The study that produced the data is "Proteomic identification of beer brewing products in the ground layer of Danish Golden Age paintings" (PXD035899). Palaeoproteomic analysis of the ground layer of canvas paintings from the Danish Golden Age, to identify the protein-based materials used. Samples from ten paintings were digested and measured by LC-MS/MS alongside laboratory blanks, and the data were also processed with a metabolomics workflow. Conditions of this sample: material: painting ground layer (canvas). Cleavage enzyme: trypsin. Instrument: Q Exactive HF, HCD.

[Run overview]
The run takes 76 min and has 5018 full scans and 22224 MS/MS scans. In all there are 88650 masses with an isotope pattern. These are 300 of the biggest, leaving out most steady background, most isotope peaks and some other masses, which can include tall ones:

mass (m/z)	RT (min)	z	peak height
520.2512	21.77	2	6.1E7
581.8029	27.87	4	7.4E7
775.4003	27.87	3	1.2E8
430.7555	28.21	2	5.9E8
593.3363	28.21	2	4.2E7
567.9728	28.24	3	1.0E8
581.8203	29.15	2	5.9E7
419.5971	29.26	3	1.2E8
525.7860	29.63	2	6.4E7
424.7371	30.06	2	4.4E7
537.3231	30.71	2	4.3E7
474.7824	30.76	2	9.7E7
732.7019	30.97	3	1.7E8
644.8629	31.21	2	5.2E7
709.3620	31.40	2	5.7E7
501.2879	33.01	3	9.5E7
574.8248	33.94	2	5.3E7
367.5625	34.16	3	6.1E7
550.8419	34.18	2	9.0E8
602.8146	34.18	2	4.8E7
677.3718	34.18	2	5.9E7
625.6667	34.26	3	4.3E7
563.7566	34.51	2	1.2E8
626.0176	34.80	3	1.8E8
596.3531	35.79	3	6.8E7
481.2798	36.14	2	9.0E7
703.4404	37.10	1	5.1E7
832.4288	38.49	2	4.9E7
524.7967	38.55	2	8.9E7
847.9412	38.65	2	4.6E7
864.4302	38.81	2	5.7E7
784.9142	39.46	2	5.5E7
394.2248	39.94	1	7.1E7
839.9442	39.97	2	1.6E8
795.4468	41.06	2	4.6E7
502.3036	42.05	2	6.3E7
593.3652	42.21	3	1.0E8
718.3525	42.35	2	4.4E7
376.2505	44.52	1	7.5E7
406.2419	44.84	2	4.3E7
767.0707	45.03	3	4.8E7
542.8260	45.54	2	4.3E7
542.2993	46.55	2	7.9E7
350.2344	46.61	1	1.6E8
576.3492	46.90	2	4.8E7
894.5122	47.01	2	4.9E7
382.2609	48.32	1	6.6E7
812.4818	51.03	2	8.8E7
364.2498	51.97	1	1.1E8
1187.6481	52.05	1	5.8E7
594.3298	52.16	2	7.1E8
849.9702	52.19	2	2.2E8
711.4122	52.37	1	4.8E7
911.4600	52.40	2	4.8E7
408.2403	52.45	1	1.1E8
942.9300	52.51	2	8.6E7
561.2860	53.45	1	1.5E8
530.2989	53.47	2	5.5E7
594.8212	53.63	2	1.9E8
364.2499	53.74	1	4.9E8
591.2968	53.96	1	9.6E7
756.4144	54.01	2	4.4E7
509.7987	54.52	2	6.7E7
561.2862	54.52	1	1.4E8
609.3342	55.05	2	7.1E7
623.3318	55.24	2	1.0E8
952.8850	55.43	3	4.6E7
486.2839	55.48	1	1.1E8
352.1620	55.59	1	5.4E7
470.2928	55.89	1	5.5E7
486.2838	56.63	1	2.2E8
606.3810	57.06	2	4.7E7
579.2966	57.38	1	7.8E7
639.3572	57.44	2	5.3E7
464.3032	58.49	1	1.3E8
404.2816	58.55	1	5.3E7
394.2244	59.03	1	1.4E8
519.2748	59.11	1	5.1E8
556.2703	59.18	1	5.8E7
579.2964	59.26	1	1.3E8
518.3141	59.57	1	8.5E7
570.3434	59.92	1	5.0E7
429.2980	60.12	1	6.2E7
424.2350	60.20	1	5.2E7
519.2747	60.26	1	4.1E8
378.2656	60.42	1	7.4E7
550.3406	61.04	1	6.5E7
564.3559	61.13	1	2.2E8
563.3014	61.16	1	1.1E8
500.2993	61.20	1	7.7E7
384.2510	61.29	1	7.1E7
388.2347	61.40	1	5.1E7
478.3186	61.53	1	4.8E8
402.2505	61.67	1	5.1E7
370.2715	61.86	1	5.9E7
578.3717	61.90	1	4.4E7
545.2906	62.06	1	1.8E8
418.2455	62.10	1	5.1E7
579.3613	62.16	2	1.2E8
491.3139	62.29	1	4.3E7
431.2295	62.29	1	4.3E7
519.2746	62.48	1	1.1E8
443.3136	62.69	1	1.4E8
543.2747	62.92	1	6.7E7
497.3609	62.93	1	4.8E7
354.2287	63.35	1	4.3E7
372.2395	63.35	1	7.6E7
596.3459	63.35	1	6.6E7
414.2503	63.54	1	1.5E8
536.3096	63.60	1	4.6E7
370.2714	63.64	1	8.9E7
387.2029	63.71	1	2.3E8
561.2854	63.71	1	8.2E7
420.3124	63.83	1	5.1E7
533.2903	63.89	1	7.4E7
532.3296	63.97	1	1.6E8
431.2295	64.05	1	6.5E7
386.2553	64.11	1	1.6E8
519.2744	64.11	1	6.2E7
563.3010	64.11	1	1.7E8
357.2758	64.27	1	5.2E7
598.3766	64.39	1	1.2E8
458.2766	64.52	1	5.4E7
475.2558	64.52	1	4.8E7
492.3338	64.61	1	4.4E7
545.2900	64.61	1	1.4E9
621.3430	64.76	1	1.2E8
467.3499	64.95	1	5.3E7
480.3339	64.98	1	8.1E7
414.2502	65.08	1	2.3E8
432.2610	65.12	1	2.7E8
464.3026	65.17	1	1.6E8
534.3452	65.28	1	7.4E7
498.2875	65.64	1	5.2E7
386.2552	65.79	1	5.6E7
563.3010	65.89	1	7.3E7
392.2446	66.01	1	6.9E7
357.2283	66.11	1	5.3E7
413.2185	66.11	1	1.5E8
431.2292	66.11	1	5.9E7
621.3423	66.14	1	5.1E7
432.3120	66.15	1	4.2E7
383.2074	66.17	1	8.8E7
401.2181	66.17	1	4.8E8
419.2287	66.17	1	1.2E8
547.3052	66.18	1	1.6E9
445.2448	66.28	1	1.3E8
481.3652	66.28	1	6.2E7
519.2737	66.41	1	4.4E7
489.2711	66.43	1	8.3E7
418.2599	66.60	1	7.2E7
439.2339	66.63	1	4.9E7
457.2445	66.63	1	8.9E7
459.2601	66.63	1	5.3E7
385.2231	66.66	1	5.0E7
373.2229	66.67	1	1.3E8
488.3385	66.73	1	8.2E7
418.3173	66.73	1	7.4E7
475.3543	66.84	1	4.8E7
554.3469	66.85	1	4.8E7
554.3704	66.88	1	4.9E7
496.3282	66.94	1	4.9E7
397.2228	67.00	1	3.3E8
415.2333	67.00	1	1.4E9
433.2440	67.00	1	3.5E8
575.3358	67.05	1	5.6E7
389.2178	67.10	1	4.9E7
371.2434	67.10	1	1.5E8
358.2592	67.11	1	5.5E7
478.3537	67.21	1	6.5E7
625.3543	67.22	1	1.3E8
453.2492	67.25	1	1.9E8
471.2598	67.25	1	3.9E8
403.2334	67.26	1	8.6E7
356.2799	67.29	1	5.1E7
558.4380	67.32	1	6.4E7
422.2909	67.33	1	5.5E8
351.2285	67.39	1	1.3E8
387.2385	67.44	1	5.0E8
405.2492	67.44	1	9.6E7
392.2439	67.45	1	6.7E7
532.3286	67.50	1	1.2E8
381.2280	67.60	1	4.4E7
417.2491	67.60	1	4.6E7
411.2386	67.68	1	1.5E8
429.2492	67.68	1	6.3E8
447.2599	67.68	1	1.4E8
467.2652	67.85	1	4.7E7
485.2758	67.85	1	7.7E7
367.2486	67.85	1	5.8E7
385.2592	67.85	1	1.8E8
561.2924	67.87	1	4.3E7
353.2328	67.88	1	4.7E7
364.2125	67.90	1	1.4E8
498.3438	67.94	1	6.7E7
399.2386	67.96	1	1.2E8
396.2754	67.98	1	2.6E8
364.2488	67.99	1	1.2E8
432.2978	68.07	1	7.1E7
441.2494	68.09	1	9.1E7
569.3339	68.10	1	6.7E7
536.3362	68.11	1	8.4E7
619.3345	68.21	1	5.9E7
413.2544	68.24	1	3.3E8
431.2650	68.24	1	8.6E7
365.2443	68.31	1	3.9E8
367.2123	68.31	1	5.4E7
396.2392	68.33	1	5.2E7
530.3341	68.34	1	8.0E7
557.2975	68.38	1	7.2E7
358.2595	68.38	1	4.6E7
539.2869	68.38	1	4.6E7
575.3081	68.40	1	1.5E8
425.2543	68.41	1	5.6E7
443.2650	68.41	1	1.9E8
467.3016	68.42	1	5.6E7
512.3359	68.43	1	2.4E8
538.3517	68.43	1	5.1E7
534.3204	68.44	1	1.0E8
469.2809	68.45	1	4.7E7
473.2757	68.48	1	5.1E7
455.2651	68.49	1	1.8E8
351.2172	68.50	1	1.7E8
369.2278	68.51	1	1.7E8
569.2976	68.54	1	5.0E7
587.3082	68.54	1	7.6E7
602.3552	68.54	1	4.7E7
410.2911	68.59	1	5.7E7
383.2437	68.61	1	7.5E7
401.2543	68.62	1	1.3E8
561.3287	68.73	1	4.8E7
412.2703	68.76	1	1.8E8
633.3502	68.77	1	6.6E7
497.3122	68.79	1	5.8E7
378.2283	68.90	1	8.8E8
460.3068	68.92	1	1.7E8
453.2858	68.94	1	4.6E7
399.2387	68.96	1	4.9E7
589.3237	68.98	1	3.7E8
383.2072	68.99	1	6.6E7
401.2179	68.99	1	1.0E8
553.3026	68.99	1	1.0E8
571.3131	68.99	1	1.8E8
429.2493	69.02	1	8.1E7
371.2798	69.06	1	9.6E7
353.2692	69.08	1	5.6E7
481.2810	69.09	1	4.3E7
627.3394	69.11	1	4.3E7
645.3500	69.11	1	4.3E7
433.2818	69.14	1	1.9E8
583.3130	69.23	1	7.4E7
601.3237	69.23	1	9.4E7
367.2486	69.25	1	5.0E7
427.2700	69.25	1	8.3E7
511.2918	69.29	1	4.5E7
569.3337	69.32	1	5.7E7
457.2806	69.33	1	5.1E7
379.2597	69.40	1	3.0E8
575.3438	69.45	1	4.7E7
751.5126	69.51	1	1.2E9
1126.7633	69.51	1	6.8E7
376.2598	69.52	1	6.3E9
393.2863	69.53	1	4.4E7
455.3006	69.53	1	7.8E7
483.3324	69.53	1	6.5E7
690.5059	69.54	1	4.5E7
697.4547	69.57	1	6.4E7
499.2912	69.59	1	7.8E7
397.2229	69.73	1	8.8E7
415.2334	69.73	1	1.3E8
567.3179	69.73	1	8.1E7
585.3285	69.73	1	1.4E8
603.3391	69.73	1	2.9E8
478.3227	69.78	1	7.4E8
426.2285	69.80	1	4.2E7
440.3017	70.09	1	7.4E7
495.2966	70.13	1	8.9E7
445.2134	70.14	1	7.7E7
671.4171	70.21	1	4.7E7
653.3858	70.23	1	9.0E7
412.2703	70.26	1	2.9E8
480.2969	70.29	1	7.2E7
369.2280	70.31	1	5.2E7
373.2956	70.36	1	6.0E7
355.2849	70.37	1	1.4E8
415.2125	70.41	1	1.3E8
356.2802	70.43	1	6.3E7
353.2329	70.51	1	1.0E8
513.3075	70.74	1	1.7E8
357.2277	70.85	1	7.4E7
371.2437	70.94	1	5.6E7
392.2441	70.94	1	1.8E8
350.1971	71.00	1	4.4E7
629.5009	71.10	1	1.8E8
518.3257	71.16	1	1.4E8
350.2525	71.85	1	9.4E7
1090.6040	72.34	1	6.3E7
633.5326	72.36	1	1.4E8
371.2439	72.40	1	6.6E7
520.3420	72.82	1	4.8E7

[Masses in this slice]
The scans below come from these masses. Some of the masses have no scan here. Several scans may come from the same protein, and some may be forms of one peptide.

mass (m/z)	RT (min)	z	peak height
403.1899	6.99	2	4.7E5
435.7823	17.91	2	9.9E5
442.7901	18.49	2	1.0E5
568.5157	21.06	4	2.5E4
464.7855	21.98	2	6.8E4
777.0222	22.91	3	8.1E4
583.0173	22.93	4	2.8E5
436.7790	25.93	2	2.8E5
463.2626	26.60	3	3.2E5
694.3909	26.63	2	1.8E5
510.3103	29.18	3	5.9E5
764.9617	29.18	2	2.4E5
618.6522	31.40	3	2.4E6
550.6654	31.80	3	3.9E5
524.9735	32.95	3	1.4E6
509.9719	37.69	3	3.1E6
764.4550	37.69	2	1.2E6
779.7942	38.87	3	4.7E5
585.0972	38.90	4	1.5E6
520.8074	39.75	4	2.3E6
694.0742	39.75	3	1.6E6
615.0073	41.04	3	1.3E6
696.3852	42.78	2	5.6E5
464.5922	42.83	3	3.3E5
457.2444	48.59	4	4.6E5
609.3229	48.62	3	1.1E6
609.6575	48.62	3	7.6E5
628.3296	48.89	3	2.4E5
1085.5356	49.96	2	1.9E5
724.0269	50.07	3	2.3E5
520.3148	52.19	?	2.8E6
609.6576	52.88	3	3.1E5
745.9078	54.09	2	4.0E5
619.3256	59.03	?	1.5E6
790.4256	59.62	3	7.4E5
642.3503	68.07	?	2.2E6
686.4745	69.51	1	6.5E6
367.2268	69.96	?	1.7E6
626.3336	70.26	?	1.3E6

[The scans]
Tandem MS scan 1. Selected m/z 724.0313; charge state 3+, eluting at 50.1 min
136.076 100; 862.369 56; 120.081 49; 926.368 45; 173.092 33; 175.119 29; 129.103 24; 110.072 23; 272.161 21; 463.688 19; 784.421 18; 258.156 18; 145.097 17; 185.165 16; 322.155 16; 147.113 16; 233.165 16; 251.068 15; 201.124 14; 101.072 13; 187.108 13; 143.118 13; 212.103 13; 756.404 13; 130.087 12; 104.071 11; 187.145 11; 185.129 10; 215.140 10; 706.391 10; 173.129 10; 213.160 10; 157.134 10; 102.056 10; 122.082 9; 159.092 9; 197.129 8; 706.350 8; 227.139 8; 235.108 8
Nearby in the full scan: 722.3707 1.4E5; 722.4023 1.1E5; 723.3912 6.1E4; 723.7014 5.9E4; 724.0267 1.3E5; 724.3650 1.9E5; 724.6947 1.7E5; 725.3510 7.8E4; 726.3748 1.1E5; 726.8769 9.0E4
Identified fragments: y1 +R (175.119) | y2 +M[+15.9949] (322.155) | y7 (926.368) | y7++ (463.688) | b2 +TA (173.092) | b3 +V (272.161) | b8 (784.421) | y2-CH4SO (258.156) | y7-CH4SO (862.369) | a2 (145.097) | Imm-Q (101.072) | Imm-E (102.056) | Imm-Y (136.076)
Call: TAVIAEQAIAYLPNYDDM[+15.9949]R (prob. 0.70)

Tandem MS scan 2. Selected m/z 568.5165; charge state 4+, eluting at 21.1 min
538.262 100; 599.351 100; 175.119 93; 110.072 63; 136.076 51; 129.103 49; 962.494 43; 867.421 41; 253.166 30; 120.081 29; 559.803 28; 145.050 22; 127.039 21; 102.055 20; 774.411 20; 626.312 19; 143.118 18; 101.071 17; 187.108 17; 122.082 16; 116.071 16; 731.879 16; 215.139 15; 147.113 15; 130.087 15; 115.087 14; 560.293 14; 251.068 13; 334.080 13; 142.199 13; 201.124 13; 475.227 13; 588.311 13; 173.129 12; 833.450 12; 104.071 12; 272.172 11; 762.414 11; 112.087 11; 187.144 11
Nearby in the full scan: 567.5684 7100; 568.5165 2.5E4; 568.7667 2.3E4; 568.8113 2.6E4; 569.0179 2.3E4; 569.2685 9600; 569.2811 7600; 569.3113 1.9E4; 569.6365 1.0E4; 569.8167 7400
Identified fragments: y1 +R (175.119) | y4 +DNA (475.227) | y5 +I (588.311) | y7 +SV (774.411) | Imm-E (102.055) | Imm-H (110.072) | Imm-R-NH3 (112.087) | Imm-F (120.081) | Imm-Y (136.076)
Call: M[+15.9949]NFSHGSYEYHKSVIDNAR (prob. 0.60)

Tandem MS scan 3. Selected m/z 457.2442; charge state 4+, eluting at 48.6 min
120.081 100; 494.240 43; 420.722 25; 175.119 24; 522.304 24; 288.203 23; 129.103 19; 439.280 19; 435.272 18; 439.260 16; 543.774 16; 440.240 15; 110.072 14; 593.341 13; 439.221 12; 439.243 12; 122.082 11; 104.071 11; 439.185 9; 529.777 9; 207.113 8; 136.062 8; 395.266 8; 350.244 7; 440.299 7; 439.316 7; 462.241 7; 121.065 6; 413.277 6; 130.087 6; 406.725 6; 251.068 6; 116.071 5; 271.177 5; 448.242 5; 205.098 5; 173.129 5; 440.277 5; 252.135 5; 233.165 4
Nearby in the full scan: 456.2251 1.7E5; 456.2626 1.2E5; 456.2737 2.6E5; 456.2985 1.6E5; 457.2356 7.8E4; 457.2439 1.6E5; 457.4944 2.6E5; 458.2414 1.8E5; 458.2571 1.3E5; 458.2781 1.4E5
Identified fragments: y1 +R (175.119) | y2 +I (288.203) | y3 +F (435.272) | y4 +S (522.304) | y5 +A (593.341) | b2 +FG (205.098) | b8++ (420.722) | b9++ +M[+15.9949] (494.240) | b10++ +V (543.774) | y2-NH3 (271.177) | Imm-H (110.072) | Imm-F (120.081)
Call: FGVKN[+0.9840]GVHM[+15.9949]VFASFIR (prob. 0.90)

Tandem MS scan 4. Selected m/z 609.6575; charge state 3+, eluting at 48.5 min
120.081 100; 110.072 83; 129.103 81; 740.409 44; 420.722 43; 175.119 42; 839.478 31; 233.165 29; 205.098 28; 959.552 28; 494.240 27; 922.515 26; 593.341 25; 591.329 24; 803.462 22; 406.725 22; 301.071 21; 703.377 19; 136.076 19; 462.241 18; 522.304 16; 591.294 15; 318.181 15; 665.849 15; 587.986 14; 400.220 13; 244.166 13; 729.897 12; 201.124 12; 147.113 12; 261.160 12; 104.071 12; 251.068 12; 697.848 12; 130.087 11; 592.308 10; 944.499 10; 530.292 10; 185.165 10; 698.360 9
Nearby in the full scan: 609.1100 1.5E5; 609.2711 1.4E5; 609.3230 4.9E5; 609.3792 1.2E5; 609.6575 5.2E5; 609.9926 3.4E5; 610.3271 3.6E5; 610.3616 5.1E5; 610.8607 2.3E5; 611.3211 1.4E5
Identified fragments: y1 +R (175.119) | y4 +SFI (522.304) | y5 +A (593.341) | y6 +F (740.409) | y7 +V (839.478) | y12++ (697.848) | b2 +FG (205.098) | b7 (703.377) | b8++ +H (420.722) | b9++ +M[+15.9949] (494.240) | y8-CH4SO (922.515) | y12-CH4SO++ (665.849) | p-CH4SO+++ (587.986) | int FI-CO (233.165) | int FI (261.160) | int VFA (318.181) | int GVKN[+0.9840] (400.220) | Imm-H (110.072) | Imm-F (120.081)
Call: FGVKN[+0.9840]GVHM[+15.9949]VFASFIR isolated at M+1 (prob. 0.80)

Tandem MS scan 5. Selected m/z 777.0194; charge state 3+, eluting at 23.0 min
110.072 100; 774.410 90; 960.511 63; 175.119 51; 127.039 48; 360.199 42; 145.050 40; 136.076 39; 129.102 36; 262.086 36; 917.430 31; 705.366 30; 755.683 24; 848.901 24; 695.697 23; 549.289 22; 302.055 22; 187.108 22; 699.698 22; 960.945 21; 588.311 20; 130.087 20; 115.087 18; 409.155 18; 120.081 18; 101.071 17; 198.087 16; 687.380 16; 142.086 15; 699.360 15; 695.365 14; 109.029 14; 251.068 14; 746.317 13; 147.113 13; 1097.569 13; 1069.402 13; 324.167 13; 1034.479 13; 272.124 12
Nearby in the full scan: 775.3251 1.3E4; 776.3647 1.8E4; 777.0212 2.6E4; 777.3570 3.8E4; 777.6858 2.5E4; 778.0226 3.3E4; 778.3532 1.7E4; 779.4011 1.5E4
Identified fragments: y1 +R (175.119) | y3 +NA (360.199) | y5 +ID (588.311) | y6 +V (687.380) | y7 +S (774.410) | y8 +K[+58.0055] (960.511) | y9 +H (1097.569) | y9++ (549.289) | y14++ (848.901) | y15++ +H (917.430) | y16++ +S (960.945) | y17++ +F (1034.479) | b2 +M[+15.9949]N (262.086) | b3 +F (409.155) | b9 (1069.402) | b2-CH4SO (198.087) | p-CH4SO+++ (755.683) | int SV (187.108) | int HK[+58.0055] (324.167) | Imm-H (110.072) | Imm-F (120.081) | Imm-Y (136.076)
Call: M[+15.9949]NFSHGSYEYHK[+58.0055]SVIDNAR (prob. 0.75)

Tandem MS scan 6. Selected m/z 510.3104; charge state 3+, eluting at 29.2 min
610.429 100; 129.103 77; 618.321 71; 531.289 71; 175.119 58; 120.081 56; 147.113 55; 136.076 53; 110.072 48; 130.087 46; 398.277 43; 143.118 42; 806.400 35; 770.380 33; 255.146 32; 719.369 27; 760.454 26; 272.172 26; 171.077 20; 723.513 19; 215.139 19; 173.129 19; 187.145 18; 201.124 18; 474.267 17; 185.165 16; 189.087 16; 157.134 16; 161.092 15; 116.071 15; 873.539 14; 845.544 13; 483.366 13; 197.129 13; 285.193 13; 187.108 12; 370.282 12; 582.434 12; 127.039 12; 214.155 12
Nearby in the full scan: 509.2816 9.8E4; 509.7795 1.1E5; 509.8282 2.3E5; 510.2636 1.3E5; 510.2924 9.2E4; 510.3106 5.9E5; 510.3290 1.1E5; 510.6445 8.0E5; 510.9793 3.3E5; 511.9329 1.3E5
Identified fragments: y1 +R (175.119) | y2 +P (272.172) | y4 +TT (474.267) | y5 +G (531.289) | y6 +S (618.321) | y7 +T (719.369) | y8 +S (806.400) | b2 +AK[+14.0157] (214.155) | b3 +A (285.193) | b4 +I (398.277) | b6 +IV (610.429) | b7 +L (723.513) | y2-NH3 (255.146) | b2-NH3 (197.129) | a4 (370.282) | a6 (582.434) | int ST-CO (161.092) | int ST-H2O (171.077) | int LS-CO (173.129) | int ST (189.087) | int LS (201.124)
Call: AK[+14.0157]AIIVLSTSGTTPR (prob. 0.90)

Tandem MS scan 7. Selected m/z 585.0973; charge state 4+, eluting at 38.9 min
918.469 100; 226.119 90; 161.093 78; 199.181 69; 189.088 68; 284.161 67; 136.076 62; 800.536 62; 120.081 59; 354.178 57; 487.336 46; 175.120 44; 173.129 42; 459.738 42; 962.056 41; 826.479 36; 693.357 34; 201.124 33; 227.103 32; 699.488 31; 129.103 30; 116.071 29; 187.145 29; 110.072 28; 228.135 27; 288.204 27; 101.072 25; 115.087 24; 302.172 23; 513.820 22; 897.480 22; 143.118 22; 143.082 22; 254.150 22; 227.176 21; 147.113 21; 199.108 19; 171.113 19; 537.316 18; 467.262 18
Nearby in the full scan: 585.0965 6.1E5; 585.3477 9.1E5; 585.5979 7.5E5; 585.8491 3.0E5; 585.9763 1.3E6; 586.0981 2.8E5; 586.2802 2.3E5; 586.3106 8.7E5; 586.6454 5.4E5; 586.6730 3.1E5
Identified fragments: y1 +K (147.113) | y4 +ALR (487.336) | y6 +LV (699.488) | y7 +T (800.536) | y9++ +PE (513.820) | y15++ (826.479) | y18++ +GTI (962.056) | b2 +TS (189.088) | b3 +I (302.172) | y1-H2O (129.103) | b3-H2O (284.161) | a2 (161.093)
Call: TSIIGTIGPK[+14.0157]TNNPETLVALRK (prob. 0.35)

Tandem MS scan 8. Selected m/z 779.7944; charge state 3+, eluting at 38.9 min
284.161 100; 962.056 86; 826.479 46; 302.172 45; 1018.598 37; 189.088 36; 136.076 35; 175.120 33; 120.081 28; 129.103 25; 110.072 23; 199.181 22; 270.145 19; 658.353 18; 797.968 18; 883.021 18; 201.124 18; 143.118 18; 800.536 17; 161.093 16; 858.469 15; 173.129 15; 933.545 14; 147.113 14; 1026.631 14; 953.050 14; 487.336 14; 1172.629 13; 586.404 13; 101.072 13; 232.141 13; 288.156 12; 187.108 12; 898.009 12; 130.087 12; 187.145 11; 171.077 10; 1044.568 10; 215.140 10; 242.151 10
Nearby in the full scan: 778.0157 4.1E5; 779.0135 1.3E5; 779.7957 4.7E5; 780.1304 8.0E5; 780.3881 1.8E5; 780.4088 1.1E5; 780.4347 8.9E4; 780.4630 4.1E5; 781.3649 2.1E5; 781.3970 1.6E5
Identified fragments: y1 +K (147.113) | y4 +ALR (487.336) | y5 +V (586.404) | y7 +TL (800.536) | y9 +PE (1026.631) | y14++ (797.968) | y15++ +G (826.479) | y16++ +I (883.021) | y17++ +T (933.545) | y18++ +G (962.056) | y19++ +I (1018.598) | b2 +TS (189.088) | b3 +I (302.172) | y1-H2O (129.103) | y1-NH3 (130.087) | y18-H2O++ (953.050) | b2-H2O (171.077) | b3-H2O (284.161) | a2 (161.093) | int SI-CO (173.129) | int TI-CO (187.145) | int SI (201.124) | int TI (215.140)
Call: TSIIGTIGPK[+14.0157]TNNPETLVALRK (prob. 0.80)

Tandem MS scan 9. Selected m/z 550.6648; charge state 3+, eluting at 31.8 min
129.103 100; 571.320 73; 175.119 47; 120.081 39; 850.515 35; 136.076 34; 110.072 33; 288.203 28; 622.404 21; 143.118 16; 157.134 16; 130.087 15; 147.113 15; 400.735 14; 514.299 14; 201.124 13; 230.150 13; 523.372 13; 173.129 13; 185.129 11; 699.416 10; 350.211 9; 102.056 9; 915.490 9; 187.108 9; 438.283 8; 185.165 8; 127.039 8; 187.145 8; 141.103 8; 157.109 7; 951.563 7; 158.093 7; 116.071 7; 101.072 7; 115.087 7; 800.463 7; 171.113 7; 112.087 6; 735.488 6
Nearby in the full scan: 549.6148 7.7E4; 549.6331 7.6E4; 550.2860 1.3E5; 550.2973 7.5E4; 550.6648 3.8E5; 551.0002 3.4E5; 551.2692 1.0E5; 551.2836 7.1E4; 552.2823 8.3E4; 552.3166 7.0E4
Identified fragments: y1 +R (175.119) | y2 +I (288.203) | y4 +PE (514.299) | y5 +G (571.320) | y6 +K (699.416) | y6++ (350.211) | y7 +T (800.463) | y7++ (400.735) | y8 +D (915.490) | b4 (438.283) | b6 +IA (622.404) | b7 +L (735.488) | b8 +D (850.515) | b9 +T (951.563) | y1-H2O (157.109) | y1-NH3 (158.093) | int LA-CO (157.134) | int LA (185.129) | int TK (230.150) | Imm-E (102.056) | Imm-R-NH3 (112.087)
Call: RPLAIALDTKGPEIR (prob. 0.99)

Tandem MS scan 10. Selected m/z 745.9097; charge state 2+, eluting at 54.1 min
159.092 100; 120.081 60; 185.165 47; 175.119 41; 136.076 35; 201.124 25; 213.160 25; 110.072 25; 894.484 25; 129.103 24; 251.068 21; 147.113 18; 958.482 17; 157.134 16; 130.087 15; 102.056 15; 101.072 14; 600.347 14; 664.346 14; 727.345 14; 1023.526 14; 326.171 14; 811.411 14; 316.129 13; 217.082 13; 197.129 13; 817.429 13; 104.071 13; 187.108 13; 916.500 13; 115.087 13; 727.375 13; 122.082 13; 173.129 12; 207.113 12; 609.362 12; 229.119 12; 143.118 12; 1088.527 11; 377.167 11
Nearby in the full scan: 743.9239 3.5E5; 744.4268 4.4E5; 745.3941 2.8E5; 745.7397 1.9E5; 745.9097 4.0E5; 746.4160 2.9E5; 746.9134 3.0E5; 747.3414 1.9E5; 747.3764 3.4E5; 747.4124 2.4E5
Identified fragments: y1 +K (147.113) | y3 +DD (377.167) | y7 (817.429) | b2 +VL (213.160) | y1-H2O (129.103) | y1-NH3 (130.087) | a2 (185.165) | Imm-Q (101.072) | Imm-E (102.056) | Imm-F (120.081)
Call: VLSFQVLEVVDDK (prob. 0.75)

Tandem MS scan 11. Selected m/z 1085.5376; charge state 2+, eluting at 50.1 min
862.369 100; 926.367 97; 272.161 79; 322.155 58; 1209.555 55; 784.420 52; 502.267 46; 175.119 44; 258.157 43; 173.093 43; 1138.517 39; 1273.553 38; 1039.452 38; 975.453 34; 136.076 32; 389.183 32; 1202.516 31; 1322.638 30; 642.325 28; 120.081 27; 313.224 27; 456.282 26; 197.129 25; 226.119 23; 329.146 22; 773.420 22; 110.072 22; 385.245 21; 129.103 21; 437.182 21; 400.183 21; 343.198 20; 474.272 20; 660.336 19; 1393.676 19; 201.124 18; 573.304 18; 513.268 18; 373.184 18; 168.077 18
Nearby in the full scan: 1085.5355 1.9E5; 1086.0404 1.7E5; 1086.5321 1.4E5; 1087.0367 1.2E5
Identified fragments: y1 +R (175.119) | y2 +M[+15.9949] (322.155) | y3 +D (437.182) | y7 (926.367) | y8 +L (1039.452) | y9 +Y (1202.516) | y10 +A (1273.553) | b2 +TA (173.093) | b3 +V (272.161) | b4 +I (385.245) | b5 +A (456.282) | b8 +EQA (784.420) | y2-CH4SO (258.157) | y3-CH4SO (373.184) | y7-CH4SO (862.369) | y8-CH4SO (975.453) | y9-CH4SO (1138.517) | y10-CH4SO (1209.555) | y11-CH4SO (1322.638) | y12-CH4SO (1393.676) | int AEQ (329.146) | int AEQA (400.183) | Imm-Y (136.076)
Call: TAVIAEQAIAYLPNYDDM[+15.9949]R (prob. 0.99)

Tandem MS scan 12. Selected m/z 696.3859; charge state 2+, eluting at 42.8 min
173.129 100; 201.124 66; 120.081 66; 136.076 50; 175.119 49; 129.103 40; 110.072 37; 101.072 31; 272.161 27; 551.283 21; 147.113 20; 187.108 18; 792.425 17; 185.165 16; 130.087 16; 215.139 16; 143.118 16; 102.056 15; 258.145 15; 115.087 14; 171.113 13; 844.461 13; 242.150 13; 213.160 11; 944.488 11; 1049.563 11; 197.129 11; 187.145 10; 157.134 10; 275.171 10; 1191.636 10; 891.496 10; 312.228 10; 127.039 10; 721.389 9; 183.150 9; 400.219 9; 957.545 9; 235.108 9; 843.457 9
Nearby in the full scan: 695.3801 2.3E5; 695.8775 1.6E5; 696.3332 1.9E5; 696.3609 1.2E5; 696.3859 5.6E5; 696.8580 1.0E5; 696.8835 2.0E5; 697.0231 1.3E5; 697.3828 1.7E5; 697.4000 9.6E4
Identified fragments: y1 +K (147.113) | y2 +Q (275.171) | y4 +FE (551.283) | y6 +AV (721.389) | y7 +A (792.425) | y8 +V (891.496) | y10 +SA (1049.563) | y12 +AA (1191.636) | b2 +TV (201.124) | b3 +A (272.161) | y1-H2O (129.103) | y1-NH3 (130.087) | y2-NH3 (258.145) | a2 (173.129) | int VA-CO (143.118) | int VA (171.113) | int VAA (242.150) | Imm-Q (101.072) | Imm-E (102.056) | Imm-F (120.081)
Call: TVAASAVAAVFEQK (prob. 0.99)

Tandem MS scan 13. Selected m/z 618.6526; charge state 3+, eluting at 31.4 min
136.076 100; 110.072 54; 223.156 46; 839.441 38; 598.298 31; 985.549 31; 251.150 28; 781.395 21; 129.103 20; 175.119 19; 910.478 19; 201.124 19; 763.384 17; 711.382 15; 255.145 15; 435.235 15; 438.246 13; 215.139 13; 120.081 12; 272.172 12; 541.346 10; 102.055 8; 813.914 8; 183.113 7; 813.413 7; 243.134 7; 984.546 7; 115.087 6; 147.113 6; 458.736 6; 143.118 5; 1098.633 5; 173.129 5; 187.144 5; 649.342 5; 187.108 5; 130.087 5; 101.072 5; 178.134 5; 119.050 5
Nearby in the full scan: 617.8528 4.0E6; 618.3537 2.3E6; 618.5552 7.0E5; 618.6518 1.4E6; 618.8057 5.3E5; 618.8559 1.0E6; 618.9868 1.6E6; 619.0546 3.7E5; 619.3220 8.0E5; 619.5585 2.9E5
Identified fragments: y1 +R (175.119) | y2 +P (272.172) | y3 +Y (435.235) | y4 +Y (598.298) | y5 +L (711.382) | y7 +GA (839.441) | y8 +A (910.478) | y14++ (813.413) | b7 (781.395) | y2-NH3 (255.145) | b4-H2O (438.246) | b6-H2O (649.342) | b7-H2O (763.384) | a1 (102.055) | a2 (201.124) | Imm-Y (136.076) | y14++ 13C (813.914)
Call: EVARPNNYAGALYYPR (prob. 0.75)

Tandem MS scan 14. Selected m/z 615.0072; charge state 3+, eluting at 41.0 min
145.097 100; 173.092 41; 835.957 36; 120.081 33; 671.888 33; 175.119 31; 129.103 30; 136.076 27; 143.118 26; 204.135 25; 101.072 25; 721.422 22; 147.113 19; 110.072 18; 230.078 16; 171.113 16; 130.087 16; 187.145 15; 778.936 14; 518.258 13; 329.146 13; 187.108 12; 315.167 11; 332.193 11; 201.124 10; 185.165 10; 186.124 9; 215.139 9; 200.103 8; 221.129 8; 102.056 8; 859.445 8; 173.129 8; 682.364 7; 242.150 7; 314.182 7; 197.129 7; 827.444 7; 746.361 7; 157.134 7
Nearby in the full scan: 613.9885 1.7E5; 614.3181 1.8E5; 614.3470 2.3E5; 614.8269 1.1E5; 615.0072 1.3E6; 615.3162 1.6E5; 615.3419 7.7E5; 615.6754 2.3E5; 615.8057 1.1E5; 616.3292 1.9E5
Identified fragments: y1 +K (147.113) | y2 +G (204.135) | y3 +Q (332.193) | y5 +GE (518.258) | y8 +EVL (859.445) | y12++ (671.888) | y13++ +V (721.422) | y14++ +D (778.936) | y15++ +N (835.957) | b2 +TA (173.092) | y1-H2O (129.103) | y1-NH3 (130.087) | y2-H2O (186.124) | y2-NH3 (187.108) | y3-H2O (314.182) | y3-NH3 (315.167) | y15-NH3++ (827.444) | a2 (145.097) | int LG-CO (143.118) | int LG (171.113) | int LT-CO (187.145) | int LT-H2O (197.129) | int LT (215.139) | int ND (230.078) | int NDV (329.146) | Imm-Q (101.072) | Imm-E (102.056)
Call: TANDVLTIREVLGEQGK (prob. 0.99)

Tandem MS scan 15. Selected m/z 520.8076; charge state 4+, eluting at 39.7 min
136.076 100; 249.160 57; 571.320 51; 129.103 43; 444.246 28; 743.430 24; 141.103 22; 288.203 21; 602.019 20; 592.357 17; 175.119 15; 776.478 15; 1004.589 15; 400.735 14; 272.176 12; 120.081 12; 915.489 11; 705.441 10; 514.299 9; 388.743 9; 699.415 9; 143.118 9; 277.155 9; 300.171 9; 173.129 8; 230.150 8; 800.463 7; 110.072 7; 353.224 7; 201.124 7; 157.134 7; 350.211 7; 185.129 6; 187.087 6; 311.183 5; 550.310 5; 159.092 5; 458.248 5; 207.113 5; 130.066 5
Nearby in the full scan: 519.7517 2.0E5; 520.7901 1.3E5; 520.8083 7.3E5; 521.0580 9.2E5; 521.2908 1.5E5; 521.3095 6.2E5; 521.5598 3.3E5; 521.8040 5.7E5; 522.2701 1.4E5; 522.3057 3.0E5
Against scan 9, this peptide measures about 430.23 Da heavier. Shared peaks include scan 9's y2, y4, y5, y6, y6++, y7, y7++ and y8.
Identified fragments: y1 +R (175.119) | y2 +I (288.203) | y4 +PE (514.299) | y5 +G (571.320) | y6 +K (699.415) | y6++ (350.211) | y7 +T (800.463) | y7++ (400.735) | y8 +D (915.489) | y8++ (458.248) | y10++ +AL (550.310) | y17+++ (602.019) | b2 +LY (277.155) | a2 (249.160) | int LA-CO (157.134) | int LA (185.129) | int TK (230.150) | int PGR (311.183) | int PGRPLA (592.357) | Imm-Y (136.076)
Call: LYPGRPLAIALDTKGPEIR (prob. 0.99)

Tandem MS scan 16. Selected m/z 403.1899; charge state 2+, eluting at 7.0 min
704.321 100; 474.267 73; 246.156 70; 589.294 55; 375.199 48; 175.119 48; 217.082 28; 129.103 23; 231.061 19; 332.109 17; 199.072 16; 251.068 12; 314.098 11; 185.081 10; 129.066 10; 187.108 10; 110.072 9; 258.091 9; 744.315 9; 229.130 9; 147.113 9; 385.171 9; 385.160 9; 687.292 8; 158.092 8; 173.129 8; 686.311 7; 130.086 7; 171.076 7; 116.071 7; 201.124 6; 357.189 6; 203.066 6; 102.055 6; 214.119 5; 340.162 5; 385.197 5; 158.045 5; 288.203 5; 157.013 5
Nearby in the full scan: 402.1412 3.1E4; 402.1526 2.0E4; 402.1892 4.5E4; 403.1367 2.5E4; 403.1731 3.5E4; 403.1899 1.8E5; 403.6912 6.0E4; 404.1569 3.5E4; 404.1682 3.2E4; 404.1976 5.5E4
Identified fragments: y1 +R (175.119) | y2 +A (246.156) | y3 +E (375.199) | y4 +V (474.267) | y5 +D (589.294) | y6 +D (704.321) | b2 +TD (217.082) | b3 +D (332.109) | y1-NH3 (158.092) | y2-NH3 (229.130) | y3-H2O (357.189) | y6-H2O (686.311) | y6-NH3 (687.292) | b2-H2O (199.072) | b3-H2O (314.098) | int DD-CO (203.066) | int DD (231.061) | Imm-E (102.055)
Call: TDDVEAR (prob. 0.99)

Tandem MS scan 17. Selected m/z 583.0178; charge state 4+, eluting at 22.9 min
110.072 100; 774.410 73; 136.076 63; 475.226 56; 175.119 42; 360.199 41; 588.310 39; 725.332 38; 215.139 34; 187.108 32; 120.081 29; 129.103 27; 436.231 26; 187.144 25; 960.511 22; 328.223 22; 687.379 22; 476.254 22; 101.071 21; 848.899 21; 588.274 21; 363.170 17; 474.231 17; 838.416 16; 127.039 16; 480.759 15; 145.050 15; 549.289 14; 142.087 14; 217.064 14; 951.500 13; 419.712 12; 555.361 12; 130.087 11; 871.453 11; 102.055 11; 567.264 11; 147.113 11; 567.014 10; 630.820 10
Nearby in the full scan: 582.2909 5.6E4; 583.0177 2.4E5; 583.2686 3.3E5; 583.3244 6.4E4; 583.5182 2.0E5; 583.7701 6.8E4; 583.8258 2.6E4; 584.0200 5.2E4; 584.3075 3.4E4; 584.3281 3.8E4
Identified fragments: y1 +R (175.119) | y3 +NA (360.199) | y4 +D (475.226) | y5 +I (588.310) | y6 +V (687.379) | y7 +S (774.410) | y8 +K[+58.0055] (960.511) | y8++ (480.759) | y9++ +H (549.289) | y10++ +Y (630.820) | y14++ (848.899) | p-CH4SO++++ (567.014) | int SV (187.108) | Imm-E (102.055) | Imm-H (110.072) | Imm-F (120.081) | Imm-Y (136.076) | p-CH4SO++++ 13C (567.264)
Call: M[+15.9949]NFSHGSYEYHK[+58.0055]SVIDNAR (prob. 0.75)

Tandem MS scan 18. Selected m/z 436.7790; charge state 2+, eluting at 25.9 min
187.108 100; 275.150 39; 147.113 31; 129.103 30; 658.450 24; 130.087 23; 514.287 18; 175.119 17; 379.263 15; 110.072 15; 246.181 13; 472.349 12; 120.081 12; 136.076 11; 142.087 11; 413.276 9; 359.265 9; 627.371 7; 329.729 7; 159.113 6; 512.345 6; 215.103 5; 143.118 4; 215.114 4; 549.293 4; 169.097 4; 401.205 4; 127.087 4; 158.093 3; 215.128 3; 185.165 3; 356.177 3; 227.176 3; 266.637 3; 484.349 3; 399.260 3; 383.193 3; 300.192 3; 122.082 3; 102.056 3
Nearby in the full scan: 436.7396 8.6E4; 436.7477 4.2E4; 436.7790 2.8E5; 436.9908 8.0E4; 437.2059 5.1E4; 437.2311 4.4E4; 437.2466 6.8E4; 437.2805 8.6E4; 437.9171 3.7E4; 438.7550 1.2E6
Identified fragments: y1 +K (147.113) | y2 +V (246.181) | y3 +I (359.265) | y4 +I (472.349) | y5 +K[+58.0055] (658.450) | y5++ (329.729) | y6++ +V (379.263) | b2 +DV (215.103) | b3 +K[+58.0055] (401.205) | b4 +I (514.287) | b5 +I (627.371) | y1-H2O (129.103) | y1-NH3 (130.087) | b3-H2O (383.193) | a2 (187.108) | int II (227.176) | int K[+58.0055]I (300.192) | int VK[+58.0055]I (399.260) | int K[+58.0055]II (413.276) | int VK[+58.0055]II (512.345)
Call: DVK[+58.0055]IIVK (prob. 0.75)

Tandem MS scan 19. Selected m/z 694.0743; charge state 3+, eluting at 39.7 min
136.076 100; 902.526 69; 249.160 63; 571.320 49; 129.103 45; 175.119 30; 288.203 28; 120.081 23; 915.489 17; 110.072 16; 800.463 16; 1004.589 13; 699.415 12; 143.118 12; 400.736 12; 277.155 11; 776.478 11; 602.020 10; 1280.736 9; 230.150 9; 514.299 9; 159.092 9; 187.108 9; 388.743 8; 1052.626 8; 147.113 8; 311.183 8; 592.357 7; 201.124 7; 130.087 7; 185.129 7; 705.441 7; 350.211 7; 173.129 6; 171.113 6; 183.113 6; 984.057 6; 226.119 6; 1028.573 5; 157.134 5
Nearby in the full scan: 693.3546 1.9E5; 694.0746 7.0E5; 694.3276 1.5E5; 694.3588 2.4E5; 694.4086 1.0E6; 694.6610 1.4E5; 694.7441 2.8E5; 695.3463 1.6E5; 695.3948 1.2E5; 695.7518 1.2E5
The same neutral mass as scan 15, at another charge and at about the same time. The peaks in common include scan 15's y4, y5, y6, y6++, y7, y7++, y8 and y17+++.
Identified fragments: y1 +R (175.119) | y2 +I (288.203) | y4 +PE (514.299) | y5 +G (571.320) | y6 +K (699.415) | y6++ (350.211) | y7 +T (800.463) | y7++ (400.736) | y8 +D (915.489) | y9 +L (1028.573) | y17++ (902.526) | y17+++ (602.020) | y18++ +Y (984.057) | b2 +LY (277.155) | b10 (1052.626) | b12 +LD (1280.736) | a2 (249.160) | int LA-CO (157.134) | int LA (185.129) | int TK (230.150) | int PGR (311.183) | int PGRPLA (592.357) | Imm-Y (136.076)
Call: LYPGRPLAIALDTKGPEIR (prob. 0.99)

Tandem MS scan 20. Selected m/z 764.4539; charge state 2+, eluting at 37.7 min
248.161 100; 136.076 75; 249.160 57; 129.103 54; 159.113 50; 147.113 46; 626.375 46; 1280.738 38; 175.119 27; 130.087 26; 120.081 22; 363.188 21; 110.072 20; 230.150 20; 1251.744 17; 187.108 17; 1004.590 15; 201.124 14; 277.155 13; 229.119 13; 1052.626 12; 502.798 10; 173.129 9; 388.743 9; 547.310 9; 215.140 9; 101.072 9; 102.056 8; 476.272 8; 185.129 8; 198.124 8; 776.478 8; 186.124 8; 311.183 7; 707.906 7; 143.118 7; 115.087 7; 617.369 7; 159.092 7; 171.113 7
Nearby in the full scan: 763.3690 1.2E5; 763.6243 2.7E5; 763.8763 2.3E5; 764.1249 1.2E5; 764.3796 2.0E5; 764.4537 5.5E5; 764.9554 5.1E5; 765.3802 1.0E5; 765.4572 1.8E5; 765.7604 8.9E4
Relative to scan 19, this peptide measures about 552.31 Da lighter. Shared peaks include scan 19's b2, b10 and b12. Shifted by that mass, divided by the ion's charge: scan 19's y7 to 248.161 (y2 here), y8 to 363.188 (y3 here), y9 to 476.272 (y4 here), y17++ to 626.375 (y12++ here), y18++ to 707.906 (y13++ here).
Identified fragments: y1 +K (147.113) | y2 +T (248.161) | y3 +D (363.188) | y4 +L (476.272) | y5 +A (547.310) | y12 (1251.744) | y12++ (626.375) | y13++ +Y (707.906) | b2 +LY (277.155) | b10 (1052.626) | b12 +LD (1280.738) | y1-H2O (129.103) | y1-NH3 (130.087) | y2-H2O (230.150) | y12-H2O++ (617.369) | a2 (249.160) | int LA (185.129) | int LD-CO (201.124) | int LD (229.119) | int PGR (311.183) | Imm-Y (136.076)
Call: LYPGRPLAIALDTK (prob. 0.99)

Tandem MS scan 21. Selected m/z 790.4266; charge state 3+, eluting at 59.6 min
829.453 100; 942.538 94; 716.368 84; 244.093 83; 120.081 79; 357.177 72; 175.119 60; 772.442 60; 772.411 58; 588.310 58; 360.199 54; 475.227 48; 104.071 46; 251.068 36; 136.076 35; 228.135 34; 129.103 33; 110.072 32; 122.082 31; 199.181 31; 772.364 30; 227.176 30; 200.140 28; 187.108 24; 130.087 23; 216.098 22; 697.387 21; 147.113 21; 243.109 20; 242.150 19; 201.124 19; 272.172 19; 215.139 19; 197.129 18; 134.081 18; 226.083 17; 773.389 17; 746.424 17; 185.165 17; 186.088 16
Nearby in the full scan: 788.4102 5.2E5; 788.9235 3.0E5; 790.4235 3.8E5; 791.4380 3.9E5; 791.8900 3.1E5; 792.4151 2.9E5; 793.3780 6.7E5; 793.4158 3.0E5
Identified fragments: y1 +R (175.119) | y3 +NA (360.199) | y4 +D (475.227) | y5 +I (588.310) | y6 +Q (716.368) | y7 +L (829.453) | y8 +L (942.538) | b2 +N[+0.9840]Q (244.093) | b3 +I (357.177) | b6 +LNL (697.387) | b2-H2O (226.083) | a2 (216.098) | int NA (186.088) | int LT-H2O (197.129) | int IL-CO (199.181) | int LN-CO (200.140) | int LT (215.139) | int IL (227.176) | int LN (228.135) | int QI (242.150)
Call: N[+0.9840]QILNLTTDNANILLQIDNAR isolated at M+1 (prob. 0.85)

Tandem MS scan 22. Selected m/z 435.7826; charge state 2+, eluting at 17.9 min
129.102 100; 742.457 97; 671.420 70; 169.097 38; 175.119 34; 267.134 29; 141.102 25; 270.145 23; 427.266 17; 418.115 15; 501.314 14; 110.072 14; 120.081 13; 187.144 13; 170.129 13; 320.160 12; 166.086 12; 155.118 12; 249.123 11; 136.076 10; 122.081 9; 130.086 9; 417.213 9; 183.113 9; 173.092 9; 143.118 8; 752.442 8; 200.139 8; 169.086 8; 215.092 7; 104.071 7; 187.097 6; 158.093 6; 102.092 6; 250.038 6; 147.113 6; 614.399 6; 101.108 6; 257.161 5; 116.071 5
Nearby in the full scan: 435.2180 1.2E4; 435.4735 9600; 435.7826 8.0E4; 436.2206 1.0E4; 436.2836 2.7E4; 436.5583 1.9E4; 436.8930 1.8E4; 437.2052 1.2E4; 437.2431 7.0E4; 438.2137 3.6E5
Identified fragments: y1 +R (175.119) | y4 +NIV (501.314) | y5 +L (614.399) | y6 +G (671.420) | y7 +A (742.457) | b2 +KA (200.139) | b3 +G (257.161) | y1-NH3 (158.093) | b2-NH3 (183.113) | a1 (101.108) | p-NH3++ (427.266)
Call: KAGLNIVR (prob. 0.99)

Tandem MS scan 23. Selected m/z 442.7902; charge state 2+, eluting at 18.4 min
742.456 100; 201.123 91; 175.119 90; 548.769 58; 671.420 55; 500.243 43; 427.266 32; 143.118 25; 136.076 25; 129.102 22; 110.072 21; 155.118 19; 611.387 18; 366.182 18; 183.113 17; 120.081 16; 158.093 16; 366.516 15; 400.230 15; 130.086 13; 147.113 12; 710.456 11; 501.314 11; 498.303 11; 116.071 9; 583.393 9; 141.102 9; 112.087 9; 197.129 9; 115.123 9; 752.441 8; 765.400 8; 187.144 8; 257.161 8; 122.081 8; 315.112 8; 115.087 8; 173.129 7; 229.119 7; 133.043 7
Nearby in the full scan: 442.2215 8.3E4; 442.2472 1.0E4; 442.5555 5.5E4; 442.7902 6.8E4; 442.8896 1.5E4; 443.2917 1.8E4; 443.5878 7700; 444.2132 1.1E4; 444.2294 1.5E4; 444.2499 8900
Relative to scan 22, this peptide measures about 14.02 Da heavier. Recurring here: that scan's y1, y4, y6 and y7.
Identified fragments: y1 +R (175.119) | y4 +NIV (501.314) | y6 +GL (671.420) | y7 +A (742.456) | b5 (498.303) | b6 +I (611.387) | b7 +V (710.456) | y1-NH3 (158.093) | y2-NH3 (257.161) | b2-NH3 (197.129) | a1 (115.123) | a6 (583.393) | Imm-R-NH3 (112.087)
Call: K[+14.0157]AGLNIVR (prob. 0.90)

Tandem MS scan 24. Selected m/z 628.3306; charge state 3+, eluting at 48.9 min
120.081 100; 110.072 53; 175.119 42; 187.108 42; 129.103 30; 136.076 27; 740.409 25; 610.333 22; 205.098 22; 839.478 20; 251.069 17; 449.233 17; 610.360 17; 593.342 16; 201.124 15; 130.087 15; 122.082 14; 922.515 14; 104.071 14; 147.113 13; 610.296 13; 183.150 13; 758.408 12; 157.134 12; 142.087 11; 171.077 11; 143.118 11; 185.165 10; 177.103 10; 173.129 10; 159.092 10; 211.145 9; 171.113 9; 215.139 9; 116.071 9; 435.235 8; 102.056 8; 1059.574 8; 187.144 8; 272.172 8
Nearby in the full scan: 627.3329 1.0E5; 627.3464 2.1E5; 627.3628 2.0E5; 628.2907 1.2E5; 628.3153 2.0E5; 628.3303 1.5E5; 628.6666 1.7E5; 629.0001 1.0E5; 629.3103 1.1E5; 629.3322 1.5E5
Identified fragments: y1 +R (175.119) | y5 (593.342) | y6 +F (740.409) | y7 +V (839.478) | b2 +FG (205.098) | b8++ (449.233) | y8-CH4SO (922.515) | y9-CH4SO (1059.574) | a2 (177.103) | Imm-H (110.072) | Imm-F (120.081)
Call: FGVK[+58.0055]NGVHM[+15.9949]VFASFIR (prob. 0.35)

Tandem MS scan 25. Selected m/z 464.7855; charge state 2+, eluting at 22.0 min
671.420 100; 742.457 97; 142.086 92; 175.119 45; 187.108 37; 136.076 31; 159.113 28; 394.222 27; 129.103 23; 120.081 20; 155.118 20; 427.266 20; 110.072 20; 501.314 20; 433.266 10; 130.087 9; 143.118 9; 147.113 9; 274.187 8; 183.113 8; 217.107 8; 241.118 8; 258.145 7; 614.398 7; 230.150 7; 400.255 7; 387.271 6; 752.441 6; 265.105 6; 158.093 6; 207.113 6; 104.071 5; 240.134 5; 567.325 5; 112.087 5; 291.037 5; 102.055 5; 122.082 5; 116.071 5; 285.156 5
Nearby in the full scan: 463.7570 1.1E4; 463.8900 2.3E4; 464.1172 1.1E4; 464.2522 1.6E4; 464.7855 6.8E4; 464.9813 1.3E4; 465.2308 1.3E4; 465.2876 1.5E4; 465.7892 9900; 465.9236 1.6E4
Compared with scan 22, this peptide measures about 58.01 Da heavier. Recurring here: that scan's y1, y4, y5, y6 and y7. Moved by the same mass: scan 22's b2 to 258.145.
Identified fragments: y1 +R (175.119) | y2 +V (274.187) | y3 +I (387.271) | y4 +N (501.314) | y5 +L (614.398) | y6 +G (671.420) | y7 +A (742.457) | b2 +K[+58.0055]A (258.145) | y1-NH3 (158.093) | b2-H2O (240.134) | b2-NH3 (241.118) | a1 (159.113) | a2 (230.150) | int GLN (285.156) | Imm-R-NH3 (112.087)
Call: K[+58.0055]AGLNIVR (prob. 0.75)

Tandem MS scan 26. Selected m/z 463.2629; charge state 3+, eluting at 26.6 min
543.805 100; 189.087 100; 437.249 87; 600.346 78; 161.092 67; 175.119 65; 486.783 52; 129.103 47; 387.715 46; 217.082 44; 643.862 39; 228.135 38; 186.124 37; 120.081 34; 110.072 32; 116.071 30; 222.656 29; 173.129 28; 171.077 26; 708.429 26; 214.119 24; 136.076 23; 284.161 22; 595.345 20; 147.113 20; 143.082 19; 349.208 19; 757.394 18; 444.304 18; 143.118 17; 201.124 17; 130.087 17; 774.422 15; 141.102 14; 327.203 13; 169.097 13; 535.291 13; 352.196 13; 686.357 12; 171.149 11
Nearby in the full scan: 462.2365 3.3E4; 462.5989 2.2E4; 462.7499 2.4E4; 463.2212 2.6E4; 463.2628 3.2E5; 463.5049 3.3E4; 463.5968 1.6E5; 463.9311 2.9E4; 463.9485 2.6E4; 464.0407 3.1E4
Identified fragments: y1 +R (175.119) | y3 +LR (444.304) | y3++ (222.656) | y6++ +GSD (352.196) | y7 +A (774.422) | y7++ (387.715) | y8++ +V (437.249) | y9++ +V (486.783) | y10++ +N (543.805) | y11++ +L (600.346) | y12++ +S (643.862) | b2 +TS (189.087) | y6-NH3 (686.357) | y7-NH3 (757.394) | y10-NH3++ (535.291) | b2-H2O (171.077) | b3-H2O (284.161) | a2 (161.092) | int SL-CO (173.129) | int NV-CO (186.124) | int SL (201.124) | int NV (214.119) | int LN (228.135) | int LNV (327.203)
Call: TSLNVVAGSDLRR (prob. 0.99)

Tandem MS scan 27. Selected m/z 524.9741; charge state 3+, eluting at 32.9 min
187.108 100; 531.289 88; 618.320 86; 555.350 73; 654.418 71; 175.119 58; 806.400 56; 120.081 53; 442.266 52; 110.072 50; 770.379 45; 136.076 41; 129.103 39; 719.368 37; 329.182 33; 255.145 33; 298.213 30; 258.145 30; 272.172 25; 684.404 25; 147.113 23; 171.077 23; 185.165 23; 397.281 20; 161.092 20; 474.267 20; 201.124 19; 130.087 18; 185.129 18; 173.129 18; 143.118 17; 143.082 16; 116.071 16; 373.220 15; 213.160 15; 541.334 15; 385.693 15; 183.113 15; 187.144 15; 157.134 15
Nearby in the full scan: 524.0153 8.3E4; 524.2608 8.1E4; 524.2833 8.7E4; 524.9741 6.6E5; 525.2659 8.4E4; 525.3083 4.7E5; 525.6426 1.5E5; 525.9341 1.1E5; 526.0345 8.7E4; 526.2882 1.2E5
Relative to scan 6, the neutral mass is about 43.99 Da heavier. The peaks in common include that scan's y1, y2, y4, y5, y6, y7 and y8. Shifted by that mass: scan 6's b2 to 258.145, b3 to 329.182, b4 to 442.266, b6 to 654.418.
Identified fragments: y1 +R (175.119) | y2 +P (272.172) | y3 +T (373.220) | y4 +T (474.267) | y5 +G (531.289) | y6 +S (618.320) | y7 +T (719.368) | y8 +S (806.400) | b2 +AK[+58.0055] (258.145) | b3 +A (329.182) | b4 +I (442.266) | b5 +I (555.350) | b6 +V (654.418) | y2-NH3 (255.145) | int AI-CO (157.134) | int LS-CO (173.129) | int LS-H2O (183.113) | int AI (185.129) | int IV-CO (185.165) | int LS (201.124) | int IV (213.160) | int AII (298.213) | int AIIV (397.281)
Call: AK[+58.0055]AIIVLSTSGTTPR (prob. 0.70)

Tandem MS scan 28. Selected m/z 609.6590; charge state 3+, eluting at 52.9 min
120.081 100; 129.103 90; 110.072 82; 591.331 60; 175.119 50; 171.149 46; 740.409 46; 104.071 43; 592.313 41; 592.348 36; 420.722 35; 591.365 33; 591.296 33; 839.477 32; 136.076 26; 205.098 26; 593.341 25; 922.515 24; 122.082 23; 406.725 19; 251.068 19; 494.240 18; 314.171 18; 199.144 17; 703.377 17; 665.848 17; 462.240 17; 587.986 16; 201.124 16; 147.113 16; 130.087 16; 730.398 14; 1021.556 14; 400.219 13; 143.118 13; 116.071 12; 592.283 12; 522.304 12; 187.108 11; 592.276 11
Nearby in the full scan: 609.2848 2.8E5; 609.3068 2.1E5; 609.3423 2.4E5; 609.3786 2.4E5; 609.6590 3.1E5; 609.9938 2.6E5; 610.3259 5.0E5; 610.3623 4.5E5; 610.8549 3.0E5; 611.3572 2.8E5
Identified fragments: y1 +R (175.119) | y4 +SFI (522.304) | y5 +A (593.341) | y6 +F (740.409) | y7 +V (839.477) | b2 +FG (205.098) | b7 (703.377) | b8++ +H (420.722) | b9++ +M[+15.9949] (494.240) | y8-CH4SO (922.515) | p-CH4SO+++ (587.986) | int GVKN[+0.9840] (400.219) | Imm-H (110.072) | Imm-F (120.081)
Call: FGVKN[+0.9840]GVHM[+15.9949]VFASFIR isolated at M+1 (prob. 0.85)

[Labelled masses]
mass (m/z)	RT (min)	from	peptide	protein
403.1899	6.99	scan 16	TDDVEAR	CDC19
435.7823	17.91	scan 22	KAGLNIVR	CDC19
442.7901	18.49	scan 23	K[+14.0157]AGLNIVR	CDC19
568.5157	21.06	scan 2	M[+15.9949]NFSHGSYEYHKSVIDNAR (uncertain)	CDC19, if the peptide is right
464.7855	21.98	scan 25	K[+58.0055]AGLNIVR (uncertain)	CDC19, if the peptide is right
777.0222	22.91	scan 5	M[+15.9949]NFSHGSYEYHK[+58.0055]SVIDNAR (uncertain)	CDC19, if the peptide is right
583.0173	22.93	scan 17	M[+15.9949]NFSHGSYEYHK[+58.0055]SVIDNAR (uncertain)	CDC19, if the peptide is right
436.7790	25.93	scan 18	DVK[+58.0055]IIVK (uncertain)	CDC19, if the peptide is right
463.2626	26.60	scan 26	TSLNVVAGSDLRR	CDC19
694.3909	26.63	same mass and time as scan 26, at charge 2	TSLNVVAGSDLRR	CDC19
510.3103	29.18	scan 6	AK[+14.0157]AIIVLSTSGTTPR	CDC19
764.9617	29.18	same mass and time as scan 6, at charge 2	AK[+14.0157]AIIVLSTSGTTPR	CDC19
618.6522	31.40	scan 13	EVARPNNYAGALYYPR (uncertain)	-
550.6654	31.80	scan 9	RPLAIALDTKGPEIR	CDC19 (or a close relative)
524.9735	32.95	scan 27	AK[+58.0055]AIIVLSTSGTTPR (uncertain)	CDC19, if the peptide is right
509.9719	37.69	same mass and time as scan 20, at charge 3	LYPGRPLAIALDTK	CDC19
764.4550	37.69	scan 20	LYPGRPLAIALDTK	CDC19
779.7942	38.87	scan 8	TSIIGTIGPK[+14.0157]TNNPETLVALRK (uncertain)	CDC19, if the peptide is right
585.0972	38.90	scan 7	TSIIGTIGPK[+14.0157]TNNPETLVALRK (only a guess)	CDC19, if the peptide is right
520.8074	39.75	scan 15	LYPGRPLAIALDTKGPEIR	CDC19
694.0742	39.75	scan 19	LYPGRPLAIALDTKGPEIR	CDC19
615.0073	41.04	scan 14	TANDVLTIREVLGEQGK	CDC19
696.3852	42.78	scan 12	TVAASAVAAVFEQK	CDC19
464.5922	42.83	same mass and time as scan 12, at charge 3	TVAASAVAAVFEQK	CDC19
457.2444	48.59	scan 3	FGVKN[+0.9840]GVHM[+15.9949]VFASFIR	CDC19
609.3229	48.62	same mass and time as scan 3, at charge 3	FGVKN[+0.9840]GVHM[+15.9949]VFASFIR	CDC19
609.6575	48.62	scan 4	FGVKN[+0.9840]GVHM[+15.9949]VFASFIR isolated at M+1 (uncertain)	CDC19, if the peptide is right
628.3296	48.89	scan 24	FGVK[+58.0055]NGVHM[+15.9949]VFASFIR (only a guess)	CDC19, if the peptide is right
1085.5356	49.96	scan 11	TAVIAEQAIAYLPNYDDM[+15.9949]R	CDC19
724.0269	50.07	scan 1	TAVIAEQAIAYLPNYDDM[+15.9949]R (uncertain)	CDC19, if the peptide is right
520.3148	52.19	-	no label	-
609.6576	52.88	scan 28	FGVKN[+0.9840]GVHM[+15.9949]VFASFIR isolated at M+1	CDC19
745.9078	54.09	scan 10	VLSFQVLEVVDDK (uncertain)	CDC19, if the peptide is right
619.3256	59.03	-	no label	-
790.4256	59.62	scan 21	N[+0.9840]QILNLTTDNANILLQIDNAR isolated at M+1	KRT10 of Homo sapiens (or a close relative), a contaminant
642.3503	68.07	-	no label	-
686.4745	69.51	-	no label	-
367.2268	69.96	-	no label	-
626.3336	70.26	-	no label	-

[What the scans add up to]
- Scans 3, 6, 9, 11, 12, 14, 15, 16, 19, 20, 22, 23, 26 and 28: 11 peptides of Pyruvate kinase 1 (CDC19, P00549, Saccharomyces cerevisiae). These scans cover residues 8-20, 42-49, 73-91, 201-233, 351-369, 381-409 and 453-459 of its 500 residues. 1 of the peptides could also come from a close relative. Scans 1, 2, 4, 5, 7, 8, 10, 17, 18, 24, 25 and 27 may belong here too.